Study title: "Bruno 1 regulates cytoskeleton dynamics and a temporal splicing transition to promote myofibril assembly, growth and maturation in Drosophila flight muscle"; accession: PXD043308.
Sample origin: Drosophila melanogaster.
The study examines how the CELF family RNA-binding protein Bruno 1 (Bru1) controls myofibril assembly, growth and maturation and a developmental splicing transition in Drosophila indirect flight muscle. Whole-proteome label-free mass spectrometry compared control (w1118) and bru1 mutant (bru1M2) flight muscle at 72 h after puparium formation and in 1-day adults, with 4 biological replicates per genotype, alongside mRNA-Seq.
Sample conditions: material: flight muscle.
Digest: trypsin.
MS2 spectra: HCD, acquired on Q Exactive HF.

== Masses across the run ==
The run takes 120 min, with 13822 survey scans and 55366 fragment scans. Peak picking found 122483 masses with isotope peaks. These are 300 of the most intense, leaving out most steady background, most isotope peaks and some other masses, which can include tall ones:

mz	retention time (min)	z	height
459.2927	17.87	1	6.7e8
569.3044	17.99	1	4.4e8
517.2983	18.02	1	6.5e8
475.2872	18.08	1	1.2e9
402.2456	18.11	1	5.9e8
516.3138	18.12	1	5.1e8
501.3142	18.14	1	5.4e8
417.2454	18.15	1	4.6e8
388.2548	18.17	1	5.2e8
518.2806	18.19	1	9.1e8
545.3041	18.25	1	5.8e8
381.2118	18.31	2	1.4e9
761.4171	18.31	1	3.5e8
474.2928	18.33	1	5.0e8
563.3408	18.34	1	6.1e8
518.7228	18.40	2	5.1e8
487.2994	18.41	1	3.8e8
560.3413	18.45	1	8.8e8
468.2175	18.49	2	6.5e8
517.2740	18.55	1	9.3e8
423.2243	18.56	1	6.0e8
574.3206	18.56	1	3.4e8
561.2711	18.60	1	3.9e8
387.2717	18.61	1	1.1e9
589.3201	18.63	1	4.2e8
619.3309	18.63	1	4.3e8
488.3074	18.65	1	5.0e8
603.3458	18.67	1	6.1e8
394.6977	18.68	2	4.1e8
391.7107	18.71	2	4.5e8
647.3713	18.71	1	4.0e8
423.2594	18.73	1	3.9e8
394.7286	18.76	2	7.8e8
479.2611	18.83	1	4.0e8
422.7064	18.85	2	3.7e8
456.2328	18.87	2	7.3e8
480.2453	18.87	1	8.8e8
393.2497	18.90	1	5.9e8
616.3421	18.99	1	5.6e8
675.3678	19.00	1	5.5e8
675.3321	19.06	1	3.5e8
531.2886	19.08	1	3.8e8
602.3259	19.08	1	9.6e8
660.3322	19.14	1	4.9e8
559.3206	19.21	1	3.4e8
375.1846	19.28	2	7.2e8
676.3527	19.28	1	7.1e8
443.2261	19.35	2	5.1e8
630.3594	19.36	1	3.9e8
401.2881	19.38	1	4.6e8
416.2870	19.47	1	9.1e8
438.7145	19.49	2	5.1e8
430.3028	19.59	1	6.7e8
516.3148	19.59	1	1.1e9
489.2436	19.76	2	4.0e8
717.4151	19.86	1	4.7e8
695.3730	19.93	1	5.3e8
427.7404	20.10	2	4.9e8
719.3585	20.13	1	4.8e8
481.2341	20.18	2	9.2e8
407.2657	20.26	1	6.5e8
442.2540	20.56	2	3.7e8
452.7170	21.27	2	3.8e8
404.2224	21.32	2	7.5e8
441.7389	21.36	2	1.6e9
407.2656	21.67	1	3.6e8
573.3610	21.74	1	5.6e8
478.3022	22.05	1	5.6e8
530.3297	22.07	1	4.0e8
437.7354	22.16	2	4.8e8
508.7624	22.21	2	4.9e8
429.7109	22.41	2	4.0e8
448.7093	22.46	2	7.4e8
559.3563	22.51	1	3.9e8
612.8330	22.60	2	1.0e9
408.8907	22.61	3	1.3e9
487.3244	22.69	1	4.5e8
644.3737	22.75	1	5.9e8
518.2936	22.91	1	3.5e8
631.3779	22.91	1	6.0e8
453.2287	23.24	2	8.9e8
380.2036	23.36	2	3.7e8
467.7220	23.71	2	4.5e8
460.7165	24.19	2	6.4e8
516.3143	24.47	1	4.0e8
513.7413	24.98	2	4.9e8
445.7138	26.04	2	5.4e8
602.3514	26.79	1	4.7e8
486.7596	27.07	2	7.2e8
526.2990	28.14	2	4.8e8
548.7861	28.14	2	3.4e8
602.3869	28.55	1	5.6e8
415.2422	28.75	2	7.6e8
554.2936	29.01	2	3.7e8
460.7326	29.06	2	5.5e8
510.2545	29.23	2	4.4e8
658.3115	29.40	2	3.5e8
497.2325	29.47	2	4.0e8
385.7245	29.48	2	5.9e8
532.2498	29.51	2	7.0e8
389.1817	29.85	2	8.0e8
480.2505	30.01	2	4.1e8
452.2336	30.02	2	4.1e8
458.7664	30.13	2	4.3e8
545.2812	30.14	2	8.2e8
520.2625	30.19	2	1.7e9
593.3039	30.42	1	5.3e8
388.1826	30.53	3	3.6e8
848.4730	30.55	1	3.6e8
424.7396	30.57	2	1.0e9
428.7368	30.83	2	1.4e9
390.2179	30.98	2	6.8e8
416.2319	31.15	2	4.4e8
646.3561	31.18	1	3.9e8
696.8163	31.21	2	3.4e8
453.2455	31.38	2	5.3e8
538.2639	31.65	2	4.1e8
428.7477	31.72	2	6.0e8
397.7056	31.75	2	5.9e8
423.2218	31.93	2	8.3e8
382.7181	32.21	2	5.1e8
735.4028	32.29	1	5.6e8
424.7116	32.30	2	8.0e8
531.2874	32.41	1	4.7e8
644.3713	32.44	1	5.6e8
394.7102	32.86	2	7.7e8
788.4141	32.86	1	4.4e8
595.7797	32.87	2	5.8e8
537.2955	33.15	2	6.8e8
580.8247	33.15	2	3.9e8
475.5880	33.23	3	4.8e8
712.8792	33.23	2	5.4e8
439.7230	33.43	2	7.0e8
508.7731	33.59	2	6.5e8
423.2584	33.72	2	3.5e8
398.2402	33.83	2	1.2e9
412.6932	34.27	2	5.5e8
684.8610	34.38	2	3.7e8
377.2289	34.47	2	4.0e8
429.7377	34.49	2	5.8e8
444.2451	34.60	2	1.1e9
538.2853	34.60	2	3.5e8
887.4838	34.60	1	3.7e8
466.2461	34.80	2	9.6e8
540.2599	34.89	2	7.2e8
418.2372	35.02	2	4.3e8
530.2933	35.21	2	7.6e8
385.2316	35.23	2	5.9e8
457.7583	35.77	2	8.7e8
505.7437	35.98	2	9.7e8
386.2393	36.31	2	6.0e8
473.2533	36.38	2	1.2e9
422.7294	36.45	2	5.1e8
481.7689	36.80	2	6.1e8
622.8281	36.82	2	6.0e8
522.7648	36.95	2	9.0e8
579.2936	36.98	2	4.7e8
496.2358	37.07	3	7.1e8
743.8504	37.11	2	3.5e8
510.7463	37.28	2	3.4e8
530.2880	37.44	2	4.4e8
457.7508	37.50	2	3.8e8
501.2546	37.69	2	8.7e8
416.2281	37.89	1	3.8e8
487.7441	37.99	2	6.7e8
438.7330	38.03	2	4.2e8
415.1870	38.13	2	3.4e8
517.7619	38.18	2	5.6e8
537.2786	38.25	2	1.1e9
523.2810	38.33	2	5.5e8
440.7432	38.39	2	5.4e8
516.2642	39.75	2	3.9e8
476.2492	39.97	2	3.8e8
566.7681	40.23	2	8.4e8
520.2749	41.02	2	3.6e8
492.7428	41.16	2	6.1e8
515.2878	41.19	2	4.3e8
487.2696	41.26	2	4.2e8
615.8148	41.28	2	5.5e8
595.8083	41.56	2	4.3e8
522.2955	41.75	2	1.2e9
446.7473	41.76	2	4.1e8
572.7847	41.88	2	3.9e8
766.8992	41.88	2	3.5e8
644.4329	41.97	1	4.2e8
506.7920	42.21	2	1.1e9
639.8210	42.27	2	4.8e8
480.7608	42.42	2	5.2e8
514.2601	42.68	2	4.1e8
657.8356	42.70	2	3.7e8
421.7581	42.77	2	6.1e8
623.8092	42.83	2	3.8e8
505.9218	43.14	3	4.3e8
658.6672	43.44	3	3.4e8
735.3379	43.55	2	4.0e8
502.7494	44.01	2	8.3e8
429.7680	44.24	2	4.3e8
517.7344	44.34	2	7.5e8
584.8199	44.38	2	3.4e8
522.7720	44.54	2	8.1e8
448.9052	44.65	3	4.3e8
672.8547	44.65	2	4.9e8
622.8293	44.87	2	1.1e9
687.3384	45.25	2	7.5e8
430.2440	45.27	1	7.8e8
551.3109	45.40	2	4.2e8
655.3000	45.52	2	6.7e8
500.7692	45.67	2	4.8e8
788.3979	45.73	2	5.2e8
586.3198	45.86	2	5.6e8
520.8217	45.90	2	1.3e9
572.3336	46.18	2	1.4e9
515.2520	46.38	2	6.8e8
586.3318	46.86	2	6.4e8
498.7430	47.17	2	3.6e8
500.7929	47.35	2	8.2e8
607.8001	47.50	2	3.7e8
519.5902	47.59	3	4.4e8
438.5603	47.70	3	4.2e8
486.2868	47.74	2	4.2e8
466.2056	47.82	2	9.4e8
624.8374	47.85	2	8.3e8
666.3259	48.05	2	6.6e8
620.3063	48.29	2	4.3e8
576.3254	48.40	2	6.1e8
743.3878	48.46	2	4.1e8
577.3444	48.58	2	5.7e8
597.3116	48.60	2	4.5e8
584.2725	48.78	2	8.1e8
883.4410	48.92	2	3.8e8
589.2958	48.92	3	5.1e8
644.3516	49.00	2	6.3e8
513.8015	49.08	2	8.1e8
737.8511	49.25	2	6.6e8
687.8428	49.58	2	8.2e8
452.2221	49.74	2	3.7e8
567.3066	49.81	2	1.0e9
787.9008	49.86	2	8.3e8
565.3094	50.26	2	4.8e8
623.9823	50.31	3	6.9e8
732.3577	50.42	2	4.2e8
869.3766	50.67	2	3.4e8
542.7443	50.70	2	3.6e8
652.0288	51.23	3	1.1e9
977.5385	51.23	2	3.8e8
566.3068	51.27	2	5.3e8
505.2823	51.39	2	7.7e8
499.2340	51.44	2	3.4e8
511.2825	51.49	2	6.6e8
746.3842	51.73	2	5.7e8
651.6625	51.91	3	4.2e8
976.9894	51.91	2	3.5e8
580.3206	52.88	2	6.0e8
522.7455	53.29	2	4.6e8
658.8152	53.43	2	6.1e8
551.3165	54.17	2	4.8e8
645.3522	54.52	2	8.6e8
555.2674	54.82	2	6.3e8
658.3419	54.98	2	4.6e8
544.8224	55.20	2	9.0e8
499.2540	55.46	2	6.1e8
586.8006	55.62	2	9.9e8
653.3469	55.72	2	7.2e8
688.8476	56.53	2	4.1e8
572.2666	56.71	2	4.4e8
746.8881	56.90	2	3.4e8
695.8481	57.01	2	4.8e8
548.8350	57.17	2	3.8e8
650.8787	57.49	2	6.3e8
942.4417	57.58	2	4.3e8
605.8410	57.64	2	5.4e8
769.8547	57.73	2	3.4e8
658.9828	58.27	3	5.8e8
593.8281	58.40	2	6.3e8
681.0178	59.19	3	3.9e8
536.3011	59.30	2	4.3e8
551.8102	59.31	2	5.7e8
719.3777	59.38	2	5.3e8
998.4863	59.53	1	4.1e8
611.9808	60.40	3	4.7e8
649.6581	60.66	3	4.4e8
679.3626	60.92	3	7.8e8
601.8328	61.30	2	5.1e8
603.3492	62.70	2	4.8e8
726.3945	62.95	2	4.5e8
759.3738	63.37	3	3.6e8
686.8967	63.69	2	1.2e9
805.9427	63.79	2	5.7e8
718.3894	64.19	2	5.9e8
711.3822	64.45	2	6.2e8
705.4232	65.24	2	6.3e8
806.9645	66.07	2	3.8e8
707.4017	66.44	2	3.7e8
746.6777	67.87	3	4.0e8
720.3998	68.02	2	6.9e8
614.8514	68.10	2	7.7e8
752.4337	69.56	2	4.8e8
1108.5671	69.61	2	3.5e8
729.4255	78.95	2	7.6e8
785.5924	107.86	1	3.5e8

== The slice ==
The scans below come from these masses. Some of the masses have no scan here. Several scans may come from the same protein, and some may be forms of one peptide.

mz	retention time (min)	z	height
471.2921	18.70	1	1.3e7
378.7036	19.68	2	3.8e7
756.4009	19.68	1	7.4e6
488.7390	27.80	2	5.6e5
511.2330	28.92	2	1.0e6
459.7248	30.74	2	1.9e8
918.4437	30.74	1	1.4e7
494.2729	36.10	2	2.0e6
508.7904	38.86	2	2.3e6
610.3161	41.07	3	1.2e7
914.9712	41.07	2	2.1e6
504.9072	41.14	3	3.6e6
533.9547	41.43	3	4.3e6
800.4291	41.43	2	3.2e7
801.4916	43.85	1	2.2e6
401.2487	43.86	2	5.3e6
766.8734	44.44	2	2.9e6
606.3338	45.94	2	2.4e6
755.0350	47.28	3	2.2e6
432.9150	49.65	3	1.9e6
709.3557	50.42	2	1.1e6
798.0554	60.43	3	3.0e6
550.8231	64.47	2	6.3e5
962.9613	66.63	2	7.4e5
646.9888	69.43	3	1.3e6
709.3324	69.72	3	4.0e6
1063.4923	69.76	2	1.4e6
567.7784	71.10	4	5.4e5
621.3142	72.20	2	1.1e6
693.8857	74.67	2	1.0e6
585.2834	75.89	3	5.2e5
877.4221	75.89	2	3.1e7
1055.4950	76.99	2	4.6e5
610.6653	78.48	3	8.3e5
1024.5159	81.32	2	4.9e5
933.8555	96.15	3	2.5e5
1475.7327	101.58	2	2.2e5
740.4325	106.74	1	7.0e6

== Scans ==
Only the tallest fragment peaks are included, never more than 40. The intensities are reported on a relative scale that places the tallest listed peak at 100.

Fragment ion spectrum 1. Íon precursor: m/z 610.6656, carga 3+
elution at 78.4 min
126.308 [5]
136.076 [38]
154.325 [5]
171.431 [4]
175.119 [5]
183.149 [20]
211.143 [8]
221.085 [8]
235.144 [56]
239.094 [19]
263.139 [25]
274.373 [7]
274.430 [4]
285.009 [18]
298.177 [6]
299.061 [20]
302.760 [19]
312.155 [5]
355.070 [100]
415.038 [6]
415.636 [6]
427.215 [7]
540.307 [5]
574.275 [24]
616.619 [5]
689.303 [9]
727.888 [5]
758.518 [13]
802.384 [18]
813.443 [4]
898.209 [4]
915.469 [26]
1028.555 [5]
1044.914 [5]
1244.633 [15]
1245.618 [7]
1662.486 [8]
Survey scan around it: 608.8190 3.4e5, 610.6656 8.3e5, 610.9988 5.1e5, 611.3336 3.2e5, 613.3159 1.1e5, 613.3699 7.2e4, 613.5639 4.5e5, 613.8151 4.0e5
Ranked matches: {"YVLPLSEIILDFHDR": "99%"}
Ions assigned: a2 235.144, immonium Y 136.076, y7 915.469, b2 263.139, y4 574.275, internal LP-28 183.149, y6 802.384, y10 1244.633, y5 689.303, internal LP 211.143, internal PLS 298.177, internal PLSEI 540.307, y1 175.119, y8 1028.555, y12^2 727.888

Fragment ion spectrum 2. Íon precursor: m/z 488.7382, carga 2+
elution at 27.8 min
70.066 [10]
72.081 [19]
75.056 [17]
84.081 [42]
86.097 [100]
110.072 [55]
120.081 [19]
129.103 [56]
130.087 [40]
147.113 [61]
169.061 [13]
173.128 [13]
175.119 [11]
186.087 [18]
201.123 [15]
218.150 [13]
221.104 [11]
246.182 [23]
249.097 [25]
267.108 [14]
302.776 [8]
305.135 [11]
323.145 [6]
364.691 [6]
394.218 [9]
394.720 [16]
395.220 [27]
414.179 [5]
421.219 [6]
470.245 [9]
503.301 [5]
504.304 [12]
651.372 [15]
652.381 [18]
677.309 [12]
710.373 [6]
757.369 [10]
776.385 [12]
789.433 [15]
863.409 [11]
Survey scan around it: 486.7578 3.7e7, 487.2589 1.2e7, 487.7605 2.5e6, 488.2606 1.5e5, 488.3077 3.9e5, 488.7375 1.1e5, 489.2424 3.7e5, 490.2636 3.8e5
Ranked matches: {"EHFTTDVK": "65%"}
Ions assigned: y1 147.113, y1-18 129.103, immonium H 110.072, immonium K-17 84.081, y1-17 130.087, b2-18 249.097, y2 246.182, immonium V 72.081, immonium F 120.081, b2 267.108, y6 710.373, b3 414.179

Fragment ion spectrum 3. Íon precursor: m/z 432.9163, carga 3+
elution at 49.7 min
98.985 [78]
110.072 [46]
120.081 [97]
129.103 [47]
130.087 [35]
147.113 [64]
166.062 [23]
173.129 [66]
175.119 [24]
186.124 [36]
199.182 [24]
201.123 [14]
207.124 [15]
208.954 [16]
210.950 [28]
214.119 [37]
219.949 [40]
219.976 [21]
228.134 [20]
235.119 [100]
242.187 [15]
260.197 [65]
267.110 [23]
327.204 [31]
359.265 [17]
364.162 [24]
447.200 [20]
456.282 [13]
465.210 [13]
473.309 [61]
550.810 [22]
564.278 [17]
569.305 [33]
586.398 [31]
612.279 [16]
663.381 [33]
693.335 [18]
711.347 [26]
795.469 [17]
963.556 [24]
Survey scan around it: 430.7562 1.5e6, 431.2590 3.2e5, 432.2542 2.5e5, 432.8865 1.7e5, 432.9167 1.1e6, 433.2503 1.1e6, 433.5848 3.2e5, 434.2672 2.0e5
Ranked matches: {"VPHETFINVLK": "99%"}
Ions assigned: immonium F 120.081, y2 260.197, y1 147.113, y4 473.309, y1-18 129.103, immonium H 110.072, y1-17 130.087, y5 586.398, internal INV 327.204, b6 711.347, y8 963.556, internal PHE 364.162, y9^2 550.810, b6-18 693.335, y3 359.265, b5 564.278, internal PHETF 612.279, y2-18 242.187, y4-17 456.282, internal PHET 465.210

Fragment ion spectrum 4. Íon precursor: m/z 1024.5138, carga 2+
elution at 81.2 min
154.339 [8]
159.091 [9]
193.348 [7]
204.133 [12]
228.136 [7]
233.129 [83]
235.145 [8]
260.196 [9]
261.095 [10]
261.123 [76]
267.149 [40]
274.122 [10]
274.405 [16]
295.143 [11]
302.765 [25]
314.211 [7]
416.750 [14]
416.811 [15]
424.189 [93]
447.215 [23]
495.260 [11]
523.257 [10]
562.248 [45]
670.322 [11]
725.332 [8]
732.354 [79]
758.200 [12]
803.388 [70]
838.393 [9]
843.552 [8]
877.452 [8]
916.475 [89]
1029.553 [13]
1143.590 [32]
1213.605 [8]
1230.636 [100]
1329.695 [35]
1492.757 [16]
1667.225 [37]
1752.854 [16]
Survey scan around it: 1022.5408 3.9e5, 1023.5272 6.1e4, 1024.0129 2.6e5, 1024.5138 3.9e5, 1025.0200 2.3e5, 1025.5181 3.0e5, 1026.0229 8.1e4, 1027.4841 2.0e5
Ranked matches: no reliable match

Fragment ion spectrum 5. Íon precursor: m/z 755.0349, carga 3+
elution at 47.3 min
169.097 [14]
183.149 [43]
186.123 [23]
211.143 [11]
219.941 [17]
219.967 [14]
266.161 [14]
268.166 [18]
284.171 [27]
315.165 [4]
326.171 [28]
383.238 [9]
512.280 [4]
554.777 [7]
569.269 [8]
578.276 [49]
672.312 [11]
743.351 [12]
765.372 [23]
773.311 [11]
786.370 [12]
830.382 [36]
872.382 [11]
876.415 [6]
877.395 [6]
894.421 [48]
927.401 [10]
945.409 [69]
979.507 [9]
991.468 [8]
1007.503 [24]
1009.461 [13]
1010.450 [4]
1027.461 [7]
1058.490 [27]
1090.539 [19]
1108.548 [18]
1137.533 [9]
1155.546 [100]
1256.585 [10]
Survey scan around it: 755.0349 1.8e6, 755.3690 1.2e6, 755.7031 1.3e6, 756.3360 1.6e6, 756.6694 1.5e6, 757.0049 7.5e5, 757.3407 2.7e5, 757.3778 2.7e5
Ranked matches: {"VK[Carbamidomethyl]TYTDELTPLDSAC[Carbamidomethyl]EVHK": "50%", "[Carbamidomethyl]-VKTYTDELTPLDSAC[Carbamidomethyl]EVHK": "20%"}
Ions assigned (best match): y10 1155.546, y8 945.409, y10^2 578.276, b7 894.421, internal PL-28 183.149, y7 830.382, internal PLD 326.171, y9 1058.490, y2 284.171, b8 1007.503, b6 765.372, b9-18 1090.539, b9 1108.548, b2-17 268.166, y2-18 266.161, y6 743.351, internal PL 211.143, y5 672.312, y11 1256.585, y8-18 927.401, y10-18 1137.533, y3 383.238, a8 979.507, y10-18^2 569.269, b9^2 554.777, b7-17 877.395, b15^2 876.415, y4 512.280

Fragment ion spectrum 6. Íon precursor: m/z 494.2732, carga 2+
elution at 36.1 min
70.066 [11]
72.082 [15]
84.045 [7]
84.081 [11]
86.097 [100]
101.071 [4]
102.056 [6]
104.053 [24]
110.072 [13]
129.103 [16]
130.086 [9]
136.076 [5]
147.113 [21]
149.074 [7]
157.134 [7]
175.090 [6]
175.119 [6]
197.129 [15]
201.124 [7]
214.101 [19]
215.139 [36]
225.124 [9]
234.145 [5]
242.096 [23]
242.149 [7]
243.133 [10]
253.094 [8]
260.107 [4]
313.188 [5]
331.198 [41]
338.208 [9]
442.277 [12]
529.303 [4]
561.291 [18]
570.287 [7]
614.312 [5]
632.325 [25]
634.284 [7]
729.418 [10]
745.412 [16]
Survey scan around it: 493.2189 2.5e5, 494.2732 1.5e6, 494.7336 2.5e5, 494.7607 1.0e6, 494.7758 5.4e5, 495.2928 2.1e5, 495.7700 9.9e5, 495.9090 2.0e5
Ranked matches: {"ELLATEPSK": "99%"}
Ions assigned: immonium L/I 86.097, y3 331.198, a2 215.139, y6 632.325, y1 147.113, y5 561.291, y1-18 129.103, y7 745.412, immonium P 70.066, immonium K-17 84.081, b2 243.133, y1-17 130.086, b3-18 338.208, b2-18 225.124, immonium E-18 84.045, a1 102.056, y3-18 313.188, y2 234.145, y6-18 614.312

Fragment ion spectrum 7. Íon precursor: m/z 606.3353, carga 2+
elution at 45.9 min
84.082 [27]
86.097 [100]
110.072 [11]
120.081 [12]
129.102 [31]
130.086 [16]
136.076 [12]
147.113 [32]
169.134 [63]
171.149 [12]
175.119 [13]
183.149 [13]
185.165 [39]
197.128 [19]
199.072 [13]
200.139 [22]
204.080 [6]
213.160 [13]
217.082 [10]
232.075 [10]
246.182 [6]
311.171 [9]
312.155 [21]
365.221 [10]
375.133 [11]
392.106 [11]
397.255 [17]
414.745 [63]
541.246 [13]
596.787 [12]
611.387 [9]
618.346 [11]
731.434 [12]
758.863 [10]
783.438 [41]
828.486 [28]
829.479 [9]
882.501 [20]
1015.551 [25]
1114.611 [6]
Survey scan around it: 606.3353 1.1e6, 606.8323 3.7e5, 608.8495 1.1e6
Ranked matches: {"ESIVGDTIHLK": "99%"}
Ions assigned: immonium L/I 86.097, y7 783.438, y1 147.113, y1-18 129.102, immonium K-17 84.082, b3-18 312.155, y8 882.501, y3 397.255, y1-17 130.086, b2-18 199.072, immonium H 110.072, b2 217.082, y5 611.387

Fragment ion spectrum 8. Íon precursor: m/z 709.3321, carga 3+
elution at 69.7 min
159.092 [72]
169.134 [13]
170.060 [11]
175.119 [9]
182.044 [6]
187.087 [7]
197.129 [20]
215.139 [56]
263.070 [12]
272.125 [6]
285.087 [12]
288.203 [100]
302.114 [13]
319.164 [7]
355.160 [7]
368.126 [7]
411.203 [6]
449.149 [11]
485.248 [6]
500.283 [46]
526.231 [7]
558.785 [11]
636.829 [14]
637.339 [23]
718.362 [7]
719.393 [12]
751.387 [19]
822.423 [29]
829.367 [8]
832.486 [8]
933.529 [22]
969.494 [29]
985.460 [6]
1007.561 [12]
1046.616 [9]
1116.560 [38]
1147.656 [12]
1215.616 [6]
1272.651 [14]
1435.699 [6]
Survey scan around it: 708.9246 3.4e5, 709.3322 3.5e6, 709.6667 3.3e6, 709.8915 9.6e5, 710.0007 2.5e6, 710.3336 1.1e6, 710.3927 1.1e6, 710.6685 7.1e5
Ranked matches: {"EIWDM[Oxidation]YGVFFANHPDLR": "99%"}
Ions assigned: y2 288.203, immonium W 159.092, a2 215.139, y4 500.283, y9 1116.560, y7 822.423, y8 969.494, y5 637.339, y6 751.387, y11 1272.651, y11^2 636.829, internal WD 302.114, internal DM[Oxidation] 263.070, y9^2 558.785, internal WDM[Oxidation] 449.149, y1 175.119, b4-18 526.231, internal M[Oxidation]YG 368.126, y12^2 718.362, y12 1435.699, y8^2 485.248, b3-18 411.203, y10 1215.616
Another precursor seems to contribute: DGVTLTLSTLVDGK [z=2] - b3 272.125, y3 319.164, y7 719.393, y9 933.529, y10 1046.616, y11 1147.656

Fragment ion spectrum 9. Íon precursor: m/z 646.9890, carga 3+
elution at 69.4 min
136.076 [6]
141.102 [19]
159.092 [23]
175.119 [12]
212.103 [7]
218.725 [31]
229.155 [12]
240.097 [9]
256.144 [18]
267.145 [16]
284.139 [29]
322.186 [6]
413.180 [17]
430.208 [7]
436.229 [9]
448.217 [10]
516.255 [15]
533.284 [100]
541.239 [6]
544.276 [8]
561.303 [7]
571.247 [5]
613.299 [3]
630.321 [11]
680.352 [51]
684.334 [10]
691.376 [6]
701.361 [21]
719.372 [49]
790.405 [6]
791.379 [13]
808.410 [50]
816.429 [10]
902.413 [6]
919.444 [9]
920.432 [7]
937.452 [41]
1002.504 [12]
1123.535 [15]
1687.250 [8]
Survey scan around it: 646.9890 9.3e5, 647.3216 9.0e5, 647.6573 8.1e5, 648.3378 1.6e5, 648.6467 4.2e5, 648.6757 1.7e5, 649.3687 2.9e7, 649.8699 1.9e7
Ranked matches: {"[Carbamidomethyl]-KFDLSAPWEQFPNFR": "50%", "K[Carbamidomethyl]FDLSAPWEQFPNFR": "25%"}
Ions assigned (best match): y4 533.284, y5 680.352, y6 808.410, b6 719.372, y7 937.452, internal PW 284.139, immonium W 159.092, b6-18 701.361, internal PW-28 256.144, internal PWE 413.180, y4^2 267.145, y4-17 516.255, y8 1123.535, y6-17 791.379, y1 175.119, b8 1002.504, b5-18 630.321, b3 448.217, b7 816.429, y3 436.229, y7-18 919.444, b4-17 544.276, b4 561.303, b3-18 430.208, internal PN 212.103, y7-17 920.432, a6 691.376, y2 322.186, internal PWEQ 541.239

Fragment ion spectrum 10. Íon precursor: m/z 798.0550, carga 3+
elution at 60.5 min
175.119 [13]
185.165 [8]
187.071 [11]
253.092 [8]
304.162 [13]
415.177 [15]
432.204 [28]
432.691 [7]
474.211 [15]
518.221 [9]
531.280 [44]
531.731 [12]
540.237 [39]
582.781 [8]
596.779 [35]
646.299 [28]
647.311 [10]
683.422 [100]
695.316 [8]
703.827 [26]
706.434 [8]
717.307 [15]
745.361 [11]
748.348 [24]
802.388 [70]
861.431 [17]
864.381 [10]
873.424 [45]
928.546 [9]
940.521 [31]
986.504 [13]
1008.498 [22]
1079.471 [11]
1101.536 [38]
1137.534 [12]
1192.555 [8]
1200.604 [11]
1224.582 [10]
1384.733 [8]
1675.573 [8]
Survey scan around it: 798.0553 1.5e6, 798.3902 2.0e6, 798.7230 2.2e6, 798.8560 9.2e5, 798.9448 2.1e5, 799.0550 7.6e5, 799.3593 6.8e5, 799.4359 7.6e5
Ranked matches: {"DHHQAQFTNLVDIAGVDVPC[Carbamidomethyl]R": "99%"}
Ions assigned: y7 802.388, y8 873.424, b9^2 540.237, y10 1101.536, b10^2 596.779, y5 646.299, y3 432.204, b12^2 703.827, b6 717.307, b8-18^2 474.211, y3-17 415.177, y9 986.504, y1 175.119, y11 1200.604, y6 745.361, b9 1079.471, b7 864.381, b10 1192.555, b2 253.092, b12-17^2 695.316, b7^2 432.691

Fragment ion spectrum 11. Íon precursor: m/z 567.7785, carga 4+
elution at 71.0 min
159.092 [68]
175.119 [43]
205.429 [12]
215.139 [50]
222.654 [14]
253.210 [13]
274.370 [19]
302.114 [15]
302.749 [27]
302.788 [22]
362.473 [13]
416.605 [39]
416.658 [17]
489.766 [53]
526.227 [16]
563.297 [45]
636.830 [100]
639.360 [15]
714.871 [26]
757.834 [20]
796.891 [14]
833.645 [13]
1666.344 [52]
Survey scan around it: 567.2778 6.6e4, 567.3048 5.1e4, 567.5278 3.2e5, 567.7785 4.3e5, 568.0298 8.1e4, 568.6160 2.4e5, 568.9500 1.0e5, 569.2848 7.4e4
Ranked matches: {"EIWDMYGVFFANHPDLRR as its M+2 isotope": "90%"}
Ions assigned: y10^2 636.830, immonium W 159.092, y8^2 489.766, a2 215.139, y9^2 563.297, y1 175.119, y12^2 714.871, b4-18 526.227, y5-17 639.360, internal WD 302.114, y3^2 222.654

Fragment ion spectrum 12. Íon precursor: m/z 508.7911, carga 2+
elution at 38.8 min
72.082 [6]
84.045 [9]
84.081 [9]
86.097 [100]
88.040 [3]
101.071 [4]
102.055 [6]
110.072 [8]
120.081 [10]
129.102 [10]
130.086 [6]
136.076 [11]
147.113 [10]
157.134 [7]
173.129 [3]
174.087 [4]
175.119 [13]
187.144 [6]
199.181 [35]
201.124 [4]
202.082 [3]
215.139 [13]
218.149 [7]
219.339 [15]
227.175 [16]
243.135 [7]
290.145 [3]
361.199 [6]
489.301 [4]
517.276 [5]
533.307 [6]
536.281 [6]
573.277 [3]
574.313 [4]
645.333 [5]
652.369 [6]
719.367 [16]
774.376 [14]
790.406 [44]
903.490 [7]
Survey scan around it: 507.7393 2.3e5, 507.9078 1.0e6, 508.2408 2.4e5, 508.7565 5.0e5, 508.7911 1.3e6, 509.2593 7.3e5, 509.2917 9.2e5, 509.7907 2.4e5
Ranked matches: {"ILAGESAISR": "99%"}
Ions assigned: immonium L/I 86.097, y8 790.406, a2 199.181, b2 227.175, y7 719.367, y1 175.119, immonium E-18 84.045, y9 903.490, y5 533.307, immonium E 102.055, internal IS 201.124, internal IS-28 173.129

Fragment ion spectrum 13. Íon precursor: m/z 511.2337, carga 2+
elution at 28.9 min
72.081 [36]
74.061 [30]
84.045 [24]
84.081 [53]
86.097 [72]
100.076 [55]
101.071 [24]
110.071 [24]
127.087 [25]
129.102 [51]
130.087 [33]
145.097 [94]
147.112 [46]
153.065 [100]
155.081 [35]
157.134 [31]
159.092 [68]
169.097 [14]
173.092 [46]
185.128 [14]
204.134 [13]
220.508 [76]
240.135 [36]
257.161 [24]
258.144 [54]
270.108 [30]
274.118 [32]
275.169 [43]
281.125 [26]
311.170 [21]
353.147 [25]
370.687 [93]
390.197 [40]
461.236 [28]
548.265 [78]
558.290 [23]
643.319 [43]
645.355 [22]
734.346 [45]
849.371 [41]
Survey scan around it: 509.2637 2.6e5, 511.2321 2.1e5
Ranked matches: {"ATDWSADQK": "99%"}
Ions assigned: a2 145.097, y5 548.265, immonium W 159.092, y2-17 258.144, immonium K-17 84.081, y1-18 129.102, b2 173.092, y1 147.112, y6 734.346, y2 275.169, y7 849.371, y3 390.197, b2-18 155.081, y1-17 130.087, internal WS 274.118, immonium T 74.061, b3-18 270.108, y4 461.236, immonium Q 101.071, immonium Q-17 84.045, y2-18 257.161

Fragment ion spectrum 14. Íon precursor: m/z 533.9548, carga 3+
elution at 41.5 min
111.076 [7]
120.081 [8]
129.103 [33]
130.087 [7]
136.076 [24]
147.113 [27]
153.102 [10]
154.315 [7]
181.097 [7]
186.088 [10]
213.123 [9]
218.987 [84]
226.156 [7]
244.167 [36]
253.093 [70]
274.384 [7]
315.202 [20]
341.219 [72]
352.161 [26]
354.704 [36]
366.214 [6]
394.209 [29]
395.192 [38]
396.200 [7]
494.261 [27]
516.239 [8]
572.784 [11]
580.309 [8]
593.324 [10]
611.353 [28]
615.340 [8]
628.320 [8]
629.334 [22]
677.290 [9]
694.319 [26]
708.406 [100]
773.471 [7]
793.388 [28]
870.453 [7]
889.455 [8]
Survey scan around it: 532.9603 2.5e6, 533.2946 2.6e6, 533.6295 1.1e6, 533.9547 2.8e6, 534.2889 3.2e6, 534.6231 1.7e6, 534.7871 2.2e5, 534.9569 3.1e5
Ranked matches: {"NANPPAEVVPPQAPAK": "85%", "NANPPAEVVPPQAAPK": "5%"}
Ions assigned (best match): y7 708.406, internal PPAE 395.192, y7^2 354.704, y1-18 129.103, internal PPQA 394.209, b8 793.388, y6 611.353, internal PPAEV 494.261, y1 147.113, b7 694.319, y3 315.202, b2 186.088, b7-17 677.290, y1-17 130.087

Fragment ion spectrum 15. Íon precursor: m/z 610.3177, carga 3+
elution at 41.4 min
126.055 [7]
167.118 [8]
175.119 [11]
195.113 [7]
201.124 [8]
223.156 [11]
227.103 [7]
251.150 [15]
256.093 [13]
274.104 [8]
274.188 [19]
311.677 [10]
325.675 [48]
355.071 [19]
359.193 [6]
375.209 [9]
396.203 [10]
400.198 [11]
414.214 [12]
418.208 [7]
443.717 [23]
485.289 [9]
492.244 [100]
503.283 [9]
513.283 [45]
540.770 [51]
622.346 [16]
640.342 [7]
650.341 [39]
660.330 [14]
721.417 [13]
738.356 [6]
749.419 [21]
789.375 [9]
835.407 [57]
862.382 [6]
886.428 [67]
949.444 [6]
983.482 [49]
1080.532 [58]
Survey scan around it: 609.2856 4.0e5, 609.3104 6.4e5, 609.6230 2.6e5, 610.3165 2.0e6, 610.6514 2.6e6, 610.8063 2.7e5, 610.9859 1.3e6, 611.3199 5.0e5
Ranked matches: {"HIYVHVPPPEQEEVR": "99%"}
Ions assigned: y8^2 492.244, y7 886.428, y9 1080.532, y9^2 540.770, y8 983.482, b5^2 325.675, b4 513.283, b5 650.341, y7^2 443.717, y2 274.188, a5 622.346, b2 251.150, y5 660.330, b3 414.214, y1 175.119, a2 223.156, internal YVH 400.198, b3-18 396.203, y6 789.375, b6^2 375.209, a4 485.289, internal PP-28 167.118, internal PE 227.103, internal PP 195.113

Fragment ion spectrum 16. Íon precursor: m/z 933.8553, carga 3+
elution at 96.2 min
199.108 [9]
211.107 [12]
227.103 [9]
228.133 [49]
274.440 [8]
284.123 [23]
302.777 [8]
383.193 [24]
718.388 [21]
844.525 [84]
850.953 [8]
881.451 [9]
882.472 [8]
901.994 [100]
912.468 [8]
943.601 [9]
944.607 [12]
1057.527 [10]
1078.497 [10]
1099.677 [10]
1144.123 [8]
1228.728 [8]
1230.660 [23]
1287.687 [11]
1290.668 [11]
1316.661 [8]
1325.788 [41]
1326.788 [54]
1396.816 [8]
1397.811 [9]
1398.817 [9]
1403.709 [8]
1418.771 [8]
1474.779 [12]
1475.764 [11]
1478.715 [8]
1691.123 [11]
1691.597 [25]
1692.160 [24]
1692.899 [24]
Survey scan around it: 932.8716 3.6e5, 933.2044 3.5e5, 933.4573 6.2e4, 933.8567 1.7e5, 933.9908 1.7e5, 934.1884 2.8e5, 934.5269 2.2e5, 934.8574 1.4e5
Ranked matches: {"VQLTAGDELEVLIAPEGVVPVLQFLK plus a sodium ion in place of a proton (+21.982 Da), site not determined": "40%"}
Ions assigned: y7 844.525, y12 isotope 1326.788, b2 228.133, y12 1325.788, internal PEGV 383.193, internal PEG 284.123, b14 1474.779, b2-17 211.107, b12 1290.668, b10 1078.497, y10 1099.677, y13 2nd isotope 1398.817, y8 943.601, y13 isotope 1397.811, y11 1228.728, y13 1396.816, y21^2 1144.123

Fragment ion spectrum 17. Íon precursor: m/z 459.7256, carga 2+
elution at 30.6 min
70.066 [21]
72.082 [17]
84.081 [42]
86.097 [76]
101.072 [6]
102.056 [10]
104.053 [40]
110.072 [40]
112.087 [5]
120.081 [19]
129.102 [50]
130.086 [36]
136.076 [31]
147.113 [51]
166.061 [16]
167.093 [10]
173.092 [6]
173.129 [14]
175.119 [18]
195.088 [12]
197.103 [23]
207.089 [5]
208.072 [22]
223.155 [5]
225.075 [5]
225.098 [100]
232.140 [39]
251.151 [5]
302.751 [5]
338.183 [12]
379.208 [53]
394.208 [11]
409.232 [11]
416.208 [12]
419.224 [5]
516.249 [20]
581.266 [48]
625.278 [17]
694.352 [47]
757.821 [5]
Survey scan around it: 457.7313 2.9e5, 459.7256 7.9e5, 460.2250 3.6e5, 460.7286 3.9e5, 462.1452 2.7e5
Ranked matches: {"SHLSDFGR": "99%"}
Ions assigned: b2 225.098, immonium L/I 86.097, y3 379.208, y5 581.266, y6 694.352, immonium H 110.072, y2 232.140, a2 197.103, immonium F 120.081, y1 175.119, b3 338.183, y7^2 416.208, internal HL-28 223.155, b2-18 207.089, immonium R-17 112.087, internal HL 251.151

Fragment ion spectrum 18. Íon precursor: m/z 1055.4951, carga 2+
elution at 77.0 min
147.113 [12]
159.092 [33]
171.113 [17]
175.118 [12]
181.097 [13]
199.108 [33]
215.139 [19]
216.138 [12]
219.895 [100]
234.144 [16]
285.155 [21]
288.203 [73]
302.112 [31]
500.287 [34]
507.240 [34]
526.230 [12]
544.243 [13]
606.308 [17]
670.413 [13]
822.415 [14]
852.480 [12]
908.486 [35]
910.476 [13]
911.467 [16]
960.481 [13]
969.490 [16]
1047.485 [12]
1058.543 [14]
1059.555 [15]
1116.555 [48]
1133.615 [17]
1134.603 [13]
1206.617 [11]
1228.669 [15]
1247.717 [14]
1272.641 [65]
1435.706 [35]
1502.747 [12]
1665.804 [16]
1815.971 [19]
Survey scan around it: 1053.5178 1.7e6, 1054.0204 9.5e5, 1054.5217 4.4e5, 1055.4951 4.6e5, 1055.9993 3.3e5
Compared with scan 8, this peptide measures about 16.00 Da lighter. The peaks in common include scan 8's y1, y2, y4, y7, y8, y9, y11 and y12.
Ranked matches: {"EIWDMYGVFFANHPDLR": "99%"}
Ions assigned: y2 288.203, y11 1272.641, y9 1116.555, y12 1435.706, y4 500.287, immonium W 159.092, a2 215.139, y8 969.490, y7 822.415, b4 544.243, y1 175.118, b4-18 526.230

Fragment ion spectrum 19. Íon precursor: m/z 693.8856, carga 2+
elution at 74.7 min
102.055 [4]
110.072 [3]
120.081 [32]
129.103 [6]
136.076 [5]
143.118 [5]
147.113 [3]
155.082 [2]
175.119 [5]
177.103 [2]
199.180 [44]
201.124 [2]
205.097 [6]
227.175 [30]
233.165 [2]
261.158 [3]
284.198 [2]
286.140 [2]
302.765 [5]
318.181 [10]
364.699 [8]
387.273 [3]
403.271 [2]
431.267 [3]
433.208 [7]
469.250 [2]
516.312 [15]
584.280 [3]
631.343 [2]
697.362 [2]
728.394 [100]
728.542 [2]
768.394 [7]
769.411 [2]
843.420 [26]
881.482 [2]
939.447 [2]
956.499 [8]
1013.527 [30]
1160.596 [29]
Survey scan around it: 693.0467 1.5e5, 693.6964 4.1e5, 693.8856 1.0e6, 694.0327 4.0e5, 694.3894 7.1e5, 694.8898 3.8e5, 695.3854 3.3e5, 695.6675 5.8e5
Ranked matches: {"LLFGIDPDEVLR": "99%"}
Ions assigned: y6 728.394, a2 199.180, immonium F 120.081, b2 227.175, y9 1013.527, y10 1160.596, y7 843.420, y4 516.312, internal LFG 318.181, y8 956.499, y6^2 364.699, internal FGID 433.208, internal FG 205.097, y1 175.119, immonium E 102.055, b4 431.267, internal LF 261.158, y3 387.273, internal GID 286.140, y5 631.343, internal FG-28 177.103, internal LF-28 233.165, a4 403.271

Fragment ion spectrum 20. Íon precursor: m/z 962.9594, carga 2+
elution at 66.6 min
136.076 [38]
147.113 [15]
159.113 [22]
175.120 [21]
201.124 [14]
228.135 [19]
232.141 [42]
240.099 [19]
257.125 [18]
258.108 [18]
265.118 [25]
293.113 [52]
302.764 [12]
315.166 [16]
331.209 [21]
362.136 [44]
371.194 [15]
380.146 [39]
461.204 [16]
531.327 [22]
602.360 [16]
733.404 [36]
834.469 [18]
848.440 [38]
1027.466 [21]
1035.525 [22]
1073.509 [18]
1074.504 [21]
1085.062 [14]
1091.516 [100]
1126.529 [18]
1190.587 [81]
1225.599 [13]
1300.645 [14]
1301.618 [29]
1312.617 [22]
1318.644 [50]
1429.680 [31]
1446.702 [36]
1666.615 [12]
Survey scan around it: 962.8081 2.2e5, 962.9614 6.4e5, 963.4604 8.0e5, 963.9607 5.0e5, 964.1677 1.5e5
Ranked matches: {"YESVQQVQDDMASLVGR": "99%"}
Ions assigned: y10 1091.516, y11 1190.587, b2 293.113, y12 1318.644, b3-18 362.136, y2 232.141, b3 380.146, immonium Y 136.076, y13 1446.702, y7 733.404, y13-17 1429.680, y12-17 1301.618, a2 265.118, y5 531.327, y10-18 isotope 1074.504, y1 175.120, y3 331.209, internal VQ 228.135, y10-18 1073.509, internal QQ 257.125, b4-18 461.204, internal SVQ 315.166, y6 602.360, y12-18 1300.645, internal SL 201.124

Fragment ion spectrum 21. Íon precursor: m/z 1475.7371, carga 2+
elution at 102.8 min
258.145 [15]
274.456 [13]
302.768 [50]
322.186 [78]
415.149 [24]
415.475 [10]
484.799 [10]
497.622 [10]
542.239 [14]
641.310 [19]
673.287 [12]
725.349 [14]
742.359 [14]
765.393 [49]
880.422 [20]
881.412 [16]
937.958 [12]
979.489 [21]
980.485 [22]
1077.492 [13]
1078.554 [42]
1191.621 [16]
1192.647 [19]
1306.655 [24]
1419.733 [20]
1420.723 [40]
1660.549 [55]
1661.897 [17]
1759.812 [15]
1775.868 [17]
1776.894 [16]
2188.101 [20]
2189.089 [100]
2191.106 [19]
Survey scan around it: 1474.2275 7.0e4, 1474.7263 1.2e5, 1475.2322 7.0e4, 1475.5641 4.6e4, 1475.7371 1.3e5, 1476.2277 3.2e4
Ranked matches: no peptide assigned

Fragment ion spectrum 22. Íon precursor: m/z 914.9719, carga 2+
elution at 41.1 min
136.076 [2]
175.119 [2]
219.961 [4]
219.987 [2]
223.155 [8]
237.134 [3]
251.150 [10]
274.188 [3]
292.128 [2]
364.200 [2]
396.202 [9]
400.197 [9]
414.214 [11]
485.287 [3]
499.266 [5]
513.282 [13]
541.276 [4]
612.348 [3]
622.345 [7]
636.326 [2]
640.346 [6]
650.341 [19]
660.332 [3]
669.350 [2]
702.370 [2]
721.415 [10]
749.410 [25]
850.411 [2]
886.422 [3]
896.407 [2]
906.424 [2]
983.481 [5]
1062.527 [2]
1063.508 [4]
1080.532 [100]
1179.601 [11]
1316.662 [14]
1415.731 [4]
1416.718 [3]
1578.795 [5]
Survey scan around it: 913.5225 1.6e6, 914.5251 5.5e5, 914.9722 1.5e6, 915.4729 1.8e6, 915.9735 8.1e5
Same neutral mass as scan 15, in a different charge state and at about the same time. Shared peaks include that scan's b4, b5, y1, y2, y5, y7, y8 and y9.
Ranked matches: {"HIYVHVPPPEQEEVR": "99%"}
Ions assigned: y9 1080.532, b6 749.410, b5 650.341, y11 1316.662, b4 513.282, y10 1179.601, b3 414.214, a6 721.415, b2 251.150, b3-18 396.202, internal YVH 400.197, a2 223.155, a5 622.345, y8 983.481, y13 1578.795, internal YVHV 499.266, y12 1415.731, y9-17 1063.508, y5 660.332, y2 274.188, y7 886.422, internal VH 237.134, a4 485.287, y1 175.119, y9-18 1062.527, immonium Y 136.076

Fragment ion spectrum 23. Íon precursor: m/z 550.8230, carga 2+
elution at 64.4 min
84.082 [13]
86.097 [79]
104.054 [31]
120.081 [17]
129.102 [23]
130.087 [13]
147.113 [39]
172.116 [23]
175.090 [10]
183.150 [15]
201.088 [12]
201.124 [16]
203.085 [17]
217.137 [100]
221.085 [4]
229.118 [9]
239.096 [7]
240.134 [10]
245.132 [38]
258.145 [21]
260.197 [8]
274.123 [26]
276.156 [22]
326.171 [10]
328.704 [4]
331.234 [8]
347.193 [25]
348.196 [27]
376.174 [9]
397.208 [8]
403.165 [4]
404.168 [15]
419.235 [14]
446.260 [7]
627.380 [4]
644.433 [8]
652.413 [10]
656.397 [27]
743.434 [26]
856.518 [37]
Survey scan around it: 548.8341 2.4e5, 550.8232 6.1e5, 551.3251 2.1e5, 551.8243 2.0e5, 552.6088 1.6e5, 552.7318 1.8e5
Ranked matches: {"MLLSPLDALK": "99%"}
Ions assigned: a2 217.137, immonium L/I 86.097, y1 147.113, b2 245.132, y8 856.518, immonium M 104.054, y6 656.397, y7 743.434, y1-18 129.102, internal LS 201.124, y1-17 130.087, immonium K-17 84.082, internal PLD 326.171, internal LD 229.118, internal PLDA 397.208, y2 260.197, y3 331.234, y4 446.260, y6^2 328.704

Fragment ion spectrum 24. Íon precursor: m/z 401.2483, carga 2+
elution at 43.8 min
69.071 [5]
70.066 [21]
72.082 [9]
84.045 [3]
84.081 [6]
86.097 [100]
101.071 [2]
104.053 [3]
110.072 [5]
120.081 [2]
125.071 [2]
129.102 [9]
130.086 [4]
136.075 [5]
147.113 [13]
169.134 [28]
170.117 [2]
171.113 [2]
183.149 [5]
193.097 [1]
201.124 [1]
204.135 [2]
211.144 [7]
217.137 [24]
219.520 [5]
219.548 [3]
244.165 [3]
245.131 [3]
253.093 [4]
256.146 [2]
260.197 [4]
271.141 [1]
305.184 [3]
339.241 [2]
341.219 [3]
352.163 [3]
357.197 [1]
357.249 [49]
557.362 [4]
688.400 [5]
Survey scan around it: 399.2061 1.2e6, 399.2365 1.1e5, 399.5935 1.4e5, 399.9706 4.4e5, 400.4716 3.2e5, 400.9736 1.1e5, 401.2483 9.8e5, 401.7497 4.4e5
Ranked matches: {"IMTVPLK": "98%"}
Ions assigned: immonium L/I 86.097, y3 357.249, a2 217.137, immonium P 70.066, y1 147.113, immonium V 72.082, y1-18 129.102, internal PL 211.144, immonium K-17 84.081, internal PL-28 183.149, y6 688.400, y1-17 130.086, y2 260.197, y5 557.362, b2 245.131, immonium M 104.053, y3-18 339.241, internal TV 201.124

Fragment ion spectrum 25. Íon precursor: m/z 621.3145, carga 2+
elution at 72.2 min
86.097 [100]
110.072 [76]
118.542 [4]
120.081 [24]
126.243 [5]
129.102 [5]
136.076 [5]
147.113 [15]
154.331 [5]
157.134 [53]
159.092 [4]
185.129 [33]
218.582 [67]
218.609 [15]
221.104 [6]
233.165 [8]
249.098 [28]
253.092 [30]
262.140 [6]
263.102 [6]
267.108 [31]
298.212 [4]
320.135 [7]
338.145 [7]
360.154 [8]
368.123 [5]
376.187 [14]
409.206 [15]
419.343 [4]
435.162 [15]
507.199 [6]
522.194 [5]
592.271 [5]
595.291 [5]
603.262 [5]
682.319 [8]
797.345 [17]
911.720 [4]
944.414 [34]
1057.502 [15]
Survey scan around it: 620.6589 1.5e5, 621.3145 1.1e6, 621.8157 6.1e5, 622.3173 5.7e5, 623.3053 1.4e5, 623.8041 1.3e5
Ranked matches: {"ALIFDSWFDK": "99%"}
Ions assigned: immonium L/I 86.097, a2 157.134, y7 944.414, b2 185.129, immonium F 120.081, y6 797.345, y3 409.206, y8 1057.502, y1 147.113, internal IFD 376.187, y5 682.319, y2 262.140, internal FD 263.102, y4 595.291, y1-18 129.102, b3 298.212, immonium W 159.092

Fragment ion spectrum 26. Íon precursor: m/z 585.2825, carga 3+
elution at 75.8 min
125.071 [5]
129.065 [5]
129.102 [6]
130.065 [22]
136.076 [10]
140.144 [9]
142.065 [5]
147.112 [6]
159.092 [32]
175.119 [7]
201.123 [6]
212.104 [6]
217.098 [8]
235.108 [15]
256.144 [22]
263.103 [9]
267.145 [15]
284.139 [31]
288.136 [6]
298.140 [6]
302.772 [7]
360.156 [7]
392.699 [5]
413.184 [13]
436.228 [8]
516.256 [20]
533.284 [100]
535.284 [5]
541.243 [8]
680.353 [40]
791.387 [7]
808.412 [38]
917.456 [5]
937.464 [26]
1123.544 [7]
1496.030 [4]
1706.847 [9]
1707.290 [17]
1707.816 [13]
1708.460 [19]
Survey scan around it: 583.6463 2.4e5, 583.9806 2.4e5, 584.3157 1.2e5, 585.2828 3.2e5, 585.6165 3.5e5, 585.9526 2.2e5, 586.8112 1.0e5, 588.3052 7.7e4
Ranked matches: {"FDLSAPWEQFPNFR": "99%"}
Ions assigned: y4 533.284, y5 680.353, y6 808.412, immonium W 159.092, internal PW 284.139, y7 937.464, internal PW-28 256.144, y4-17 516.256, a2 235.108, y4^2 267.145, internal PWE 413.184, b2 263.103, internal PWEQ 541.243, y3 436.228, y6-17 791.387, y8 1123.544, y1 175.119, internal LS 201.123, internal PN 212.104

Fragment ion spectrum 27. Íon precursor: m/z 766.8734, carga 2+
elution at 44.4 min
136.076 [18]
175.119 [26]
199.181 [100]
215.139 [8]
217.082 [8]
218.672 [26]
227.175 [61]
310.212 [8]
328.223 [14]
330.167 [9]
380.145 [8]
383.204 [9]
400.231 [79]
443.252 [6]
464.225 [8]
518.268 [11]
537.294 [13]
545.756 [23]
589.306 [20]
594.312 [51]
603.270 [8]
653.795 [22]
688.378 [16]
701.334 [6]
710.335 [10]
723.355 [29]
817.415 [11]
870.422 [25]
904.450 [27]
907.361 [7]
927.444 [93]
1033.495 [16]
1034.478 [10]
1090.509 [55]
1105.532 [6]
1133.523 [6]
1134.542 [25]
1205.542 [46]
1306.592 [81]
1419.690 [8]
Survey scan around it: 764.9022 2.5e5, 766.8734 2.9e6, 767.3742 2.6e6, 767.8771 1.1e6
Ranked matches: {"ILTDYGFEGHPQR": "90%"}
Ions assigned: a2 199.181, y8 927.444, y11 1306.592, y3 400.231, b2 227.175, y9 1090.509, y5 594.312, y10 1205.542, y6 723.355, y1 175.119, y7 870.422, y9^2 545.756, y11^2 653.795, immonium Y 136.076, b3 328.223, y4 537.294, y12^2 710.335, internal LTD 330.167, y3-17 383.204, internal TD 217.082, b3-18 310.212, y10^2 603.270, y8^2 464.225, y12 1419.690, internal LT 215.139, internal TDY 380.145, b4 443.252, b10 1133.523, y12-18^2 701.334, a10 1105.532
Another precursor seems to contribute: LLTATESEVATQNR [z=2] - y4 518.268, y5 589.306, y6 688.378, y7 817.415, y8 904.450, y9 1033.495, y10 1134.542

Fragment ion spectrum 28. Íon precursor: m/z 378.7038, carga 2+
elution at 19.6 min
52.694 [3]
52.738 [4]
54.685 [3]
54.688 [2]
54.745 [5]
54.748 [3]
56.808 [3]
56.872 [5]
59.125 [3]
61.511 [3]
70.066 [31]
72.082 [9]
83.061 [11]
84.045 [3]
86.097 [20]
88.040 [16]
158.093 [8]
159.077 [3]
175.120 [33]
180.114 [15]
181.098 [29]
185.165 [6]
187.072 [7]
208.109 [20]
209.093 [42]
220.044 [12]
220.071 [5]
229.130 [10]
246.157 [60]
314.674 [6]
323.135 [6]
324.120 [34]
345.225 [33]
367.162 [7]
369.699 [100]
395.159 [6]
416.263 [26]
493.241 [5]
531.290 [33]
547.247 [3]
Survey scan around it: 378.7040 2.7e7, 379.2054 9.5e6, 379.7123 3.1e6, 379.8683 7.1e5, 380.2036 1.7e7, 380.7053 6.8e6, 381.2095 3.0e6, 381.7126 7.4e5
Ranked matches: {"QPDAVAR": "99%"}
Ions assigned: parent-18^2 369.699, y2 246.157, b2-17 209.093, b3-17 324.120, y5 531.290, y3 345.225, y1 175.120, immonium P 70.066, y4 416.263, b2-18 208.109, immonium D 88.040, y2-17 229.130, immonium V 72.082, y1-17 158.093, internal DA 187.072, b3-18 323.135, b4-17 395.159, y6^2 314.674, b5-18 493.241, immonium Q-17 84.045, internal DA-28 159.077

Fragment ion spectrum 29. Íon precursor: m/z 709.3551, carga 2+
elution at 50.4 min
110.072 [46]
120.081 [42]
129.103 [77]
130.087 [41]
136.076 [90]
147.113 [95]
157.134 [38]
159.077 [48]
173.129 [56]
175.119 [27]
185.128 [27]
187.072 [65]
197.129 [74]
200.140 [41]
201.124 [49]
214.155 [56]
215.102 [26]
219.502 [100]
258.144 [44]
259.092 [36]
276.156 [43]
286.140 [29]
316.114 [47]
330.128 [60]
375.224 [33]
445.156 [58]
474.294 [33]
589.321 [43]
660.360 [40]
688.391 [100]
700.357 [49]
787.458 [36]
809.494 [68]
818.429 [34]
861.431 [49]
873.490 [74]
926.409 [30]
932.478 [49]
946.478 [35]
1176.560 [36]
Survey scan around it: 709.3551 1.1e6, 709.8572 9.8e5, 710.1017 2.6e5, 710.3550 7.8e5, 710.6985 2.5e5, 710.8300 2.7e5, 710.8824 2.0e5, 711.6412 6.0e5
Ranked matches: {"QLDNC[Carbamidomethyl]VVDVVEK": "99%"}
Ions assigned: y6 688.391, y1 147.113, y1-18 129.103, a2 214.155, y2-18 258.144, y5 589.321, y2 276.156, y1-17 130.087, y10 1176.560, y7 787.458, y4 474.294, y3 375.224, b8-18 926.409

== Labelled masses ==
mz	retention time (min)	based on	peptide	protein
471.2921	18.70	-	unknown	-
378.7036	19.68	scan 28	QPDAVAR	ND-30
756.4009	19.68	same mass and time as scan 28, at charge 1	QPDAVAR	ND-30
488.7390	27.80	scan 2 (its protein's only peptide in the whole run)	EHFTTDVK (uncertain)	Uncharacterized protein, isoform C (A8DY95), if the peptide is right (rests on one peptide)
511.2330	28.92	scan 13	ATDWSADQK	beta-ketoacyl-[acyl-carrier-protein] synthase I (Q8IGI4)
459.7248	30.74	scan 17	SHLSDFGR	ND-30
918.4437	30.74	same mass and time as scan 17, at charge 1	SHLSDFGR	ND-30
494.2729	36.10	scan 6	ELLATEPSK	alpha-Est7
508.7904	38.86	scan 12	ILAGESAISR	beta-ketoacyl-[acyl-carrier-protein] synthase I (Q8IGI4)
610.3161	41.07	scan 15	HIYVHVPPPEQEEVR	GCR(ich)
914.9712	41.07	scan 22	HIYVHVPPPEQEEVR	GCR(ich)
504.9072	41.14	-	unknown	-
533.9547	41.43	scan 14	NANPPAEVVPPQAPAK	ND-30
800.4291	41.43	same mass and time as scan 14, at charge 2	NANPPAEVVPPQAPAK	ND-30
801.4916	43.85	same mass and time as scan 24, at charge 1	IMTVPLK	LD08826p (Q7JW07)
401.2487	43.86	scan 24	IMTVPLK	LD08826p (Q7JW07)
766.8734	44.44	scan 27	ILTDYGFEGHPQR	ND-30
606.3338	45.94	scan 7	ESIVGDTIHLK	waw
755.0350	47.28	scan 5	VK[Carbamidomethyl]TYTDELTPLDSAC[Carbamidomethyl]EVHK (only a guess)	ND-30, if the peptide is right
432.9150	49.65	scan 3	VPHETFINVLK	waw
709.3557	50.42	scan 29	QLDNC[Carbamidomethyl]VVDVVEK	dare
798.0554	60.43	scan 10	DHHQAQFTNLVDIAGVDVPC[Carbamidomethyl]R	ND-30
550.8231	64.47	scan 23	MLLSPLDALK	dare
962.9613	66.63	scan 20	YESVQQVQDDMASLVGR	cmb
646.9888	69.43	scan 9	[Carbamidomethyl]-KFDLSAPWEQFPNFR (only a guess)	ND-30, if the peptide is right
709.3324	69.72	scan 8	EIWDM[Oxidation]YGVFFANHPDLR	ND-30
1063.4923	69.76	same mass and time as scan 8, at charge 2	EIWDM[Oxidation]YGVFFANHPDLR	ND-30
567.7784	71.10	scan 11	EIWDMYGVFFANHPDLRR as its M+2 isotope	ND-30
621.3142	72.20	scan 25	ALIFDSWFDK	waw
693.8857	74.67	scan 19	LLFGIDPDEVLR	waw
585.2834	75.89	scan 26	FDLSAPWEQFPNFR	ND-30
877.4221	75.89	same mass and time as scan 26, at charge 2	FDLSAPWEQFPNFR	ND-30
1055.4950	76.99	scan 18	EIWDMYGVFFANHPDLR	ND-30
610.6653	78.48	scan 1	YVLPLSEIILDFHDR	waw
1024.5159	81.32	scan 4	unknown	-
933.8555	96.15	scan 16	VQLTAGDELEVLIAPEGVVPVLQFLK plus a sodium ion in place of a proton (+21.982 Da), site not determined (only a guess)	ND-30, if the peptide is right
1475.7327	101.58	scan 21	unknown	-
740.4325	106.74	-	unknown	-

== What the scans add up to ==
- Scans 1, 3, 7, 19 and 25: 5 peptides of Translation factor waclaw, mitochondrial (waw, Q9VRH6). These scans cover residues 243-254, 287-296, 361-371, 545-559 and 685-695 of its 696 residues.
- Scans 8, 10, 11, 14, 17, 18, 26, 27 and 28: 8 peptides of NADH dehydrogenase [ubiquinone] iron-sulfur protein 3, mitochondrial (ND-30, Q9VZU4). These scans cover residues 51-65, 104-124, 171-201 and 235-264 of its 265 residues. Scans 5, 9 and 16 may belong here too.
- Scans 12 and 13: 2 peptides of beta-ketoacyl-[acyl-carrier-protein] synthase I (CG12170, Q8IGI4). These scans cover residues 57-66 and 415-423 of its 447 residues.
- Scans 23 and 29: 2 peptides of NADPH:adrenodoxin oxidoreductase, mitochondrial (dare, Q9V3T9). These scans cover residues 51-62 and 186-195 of its 466 residues.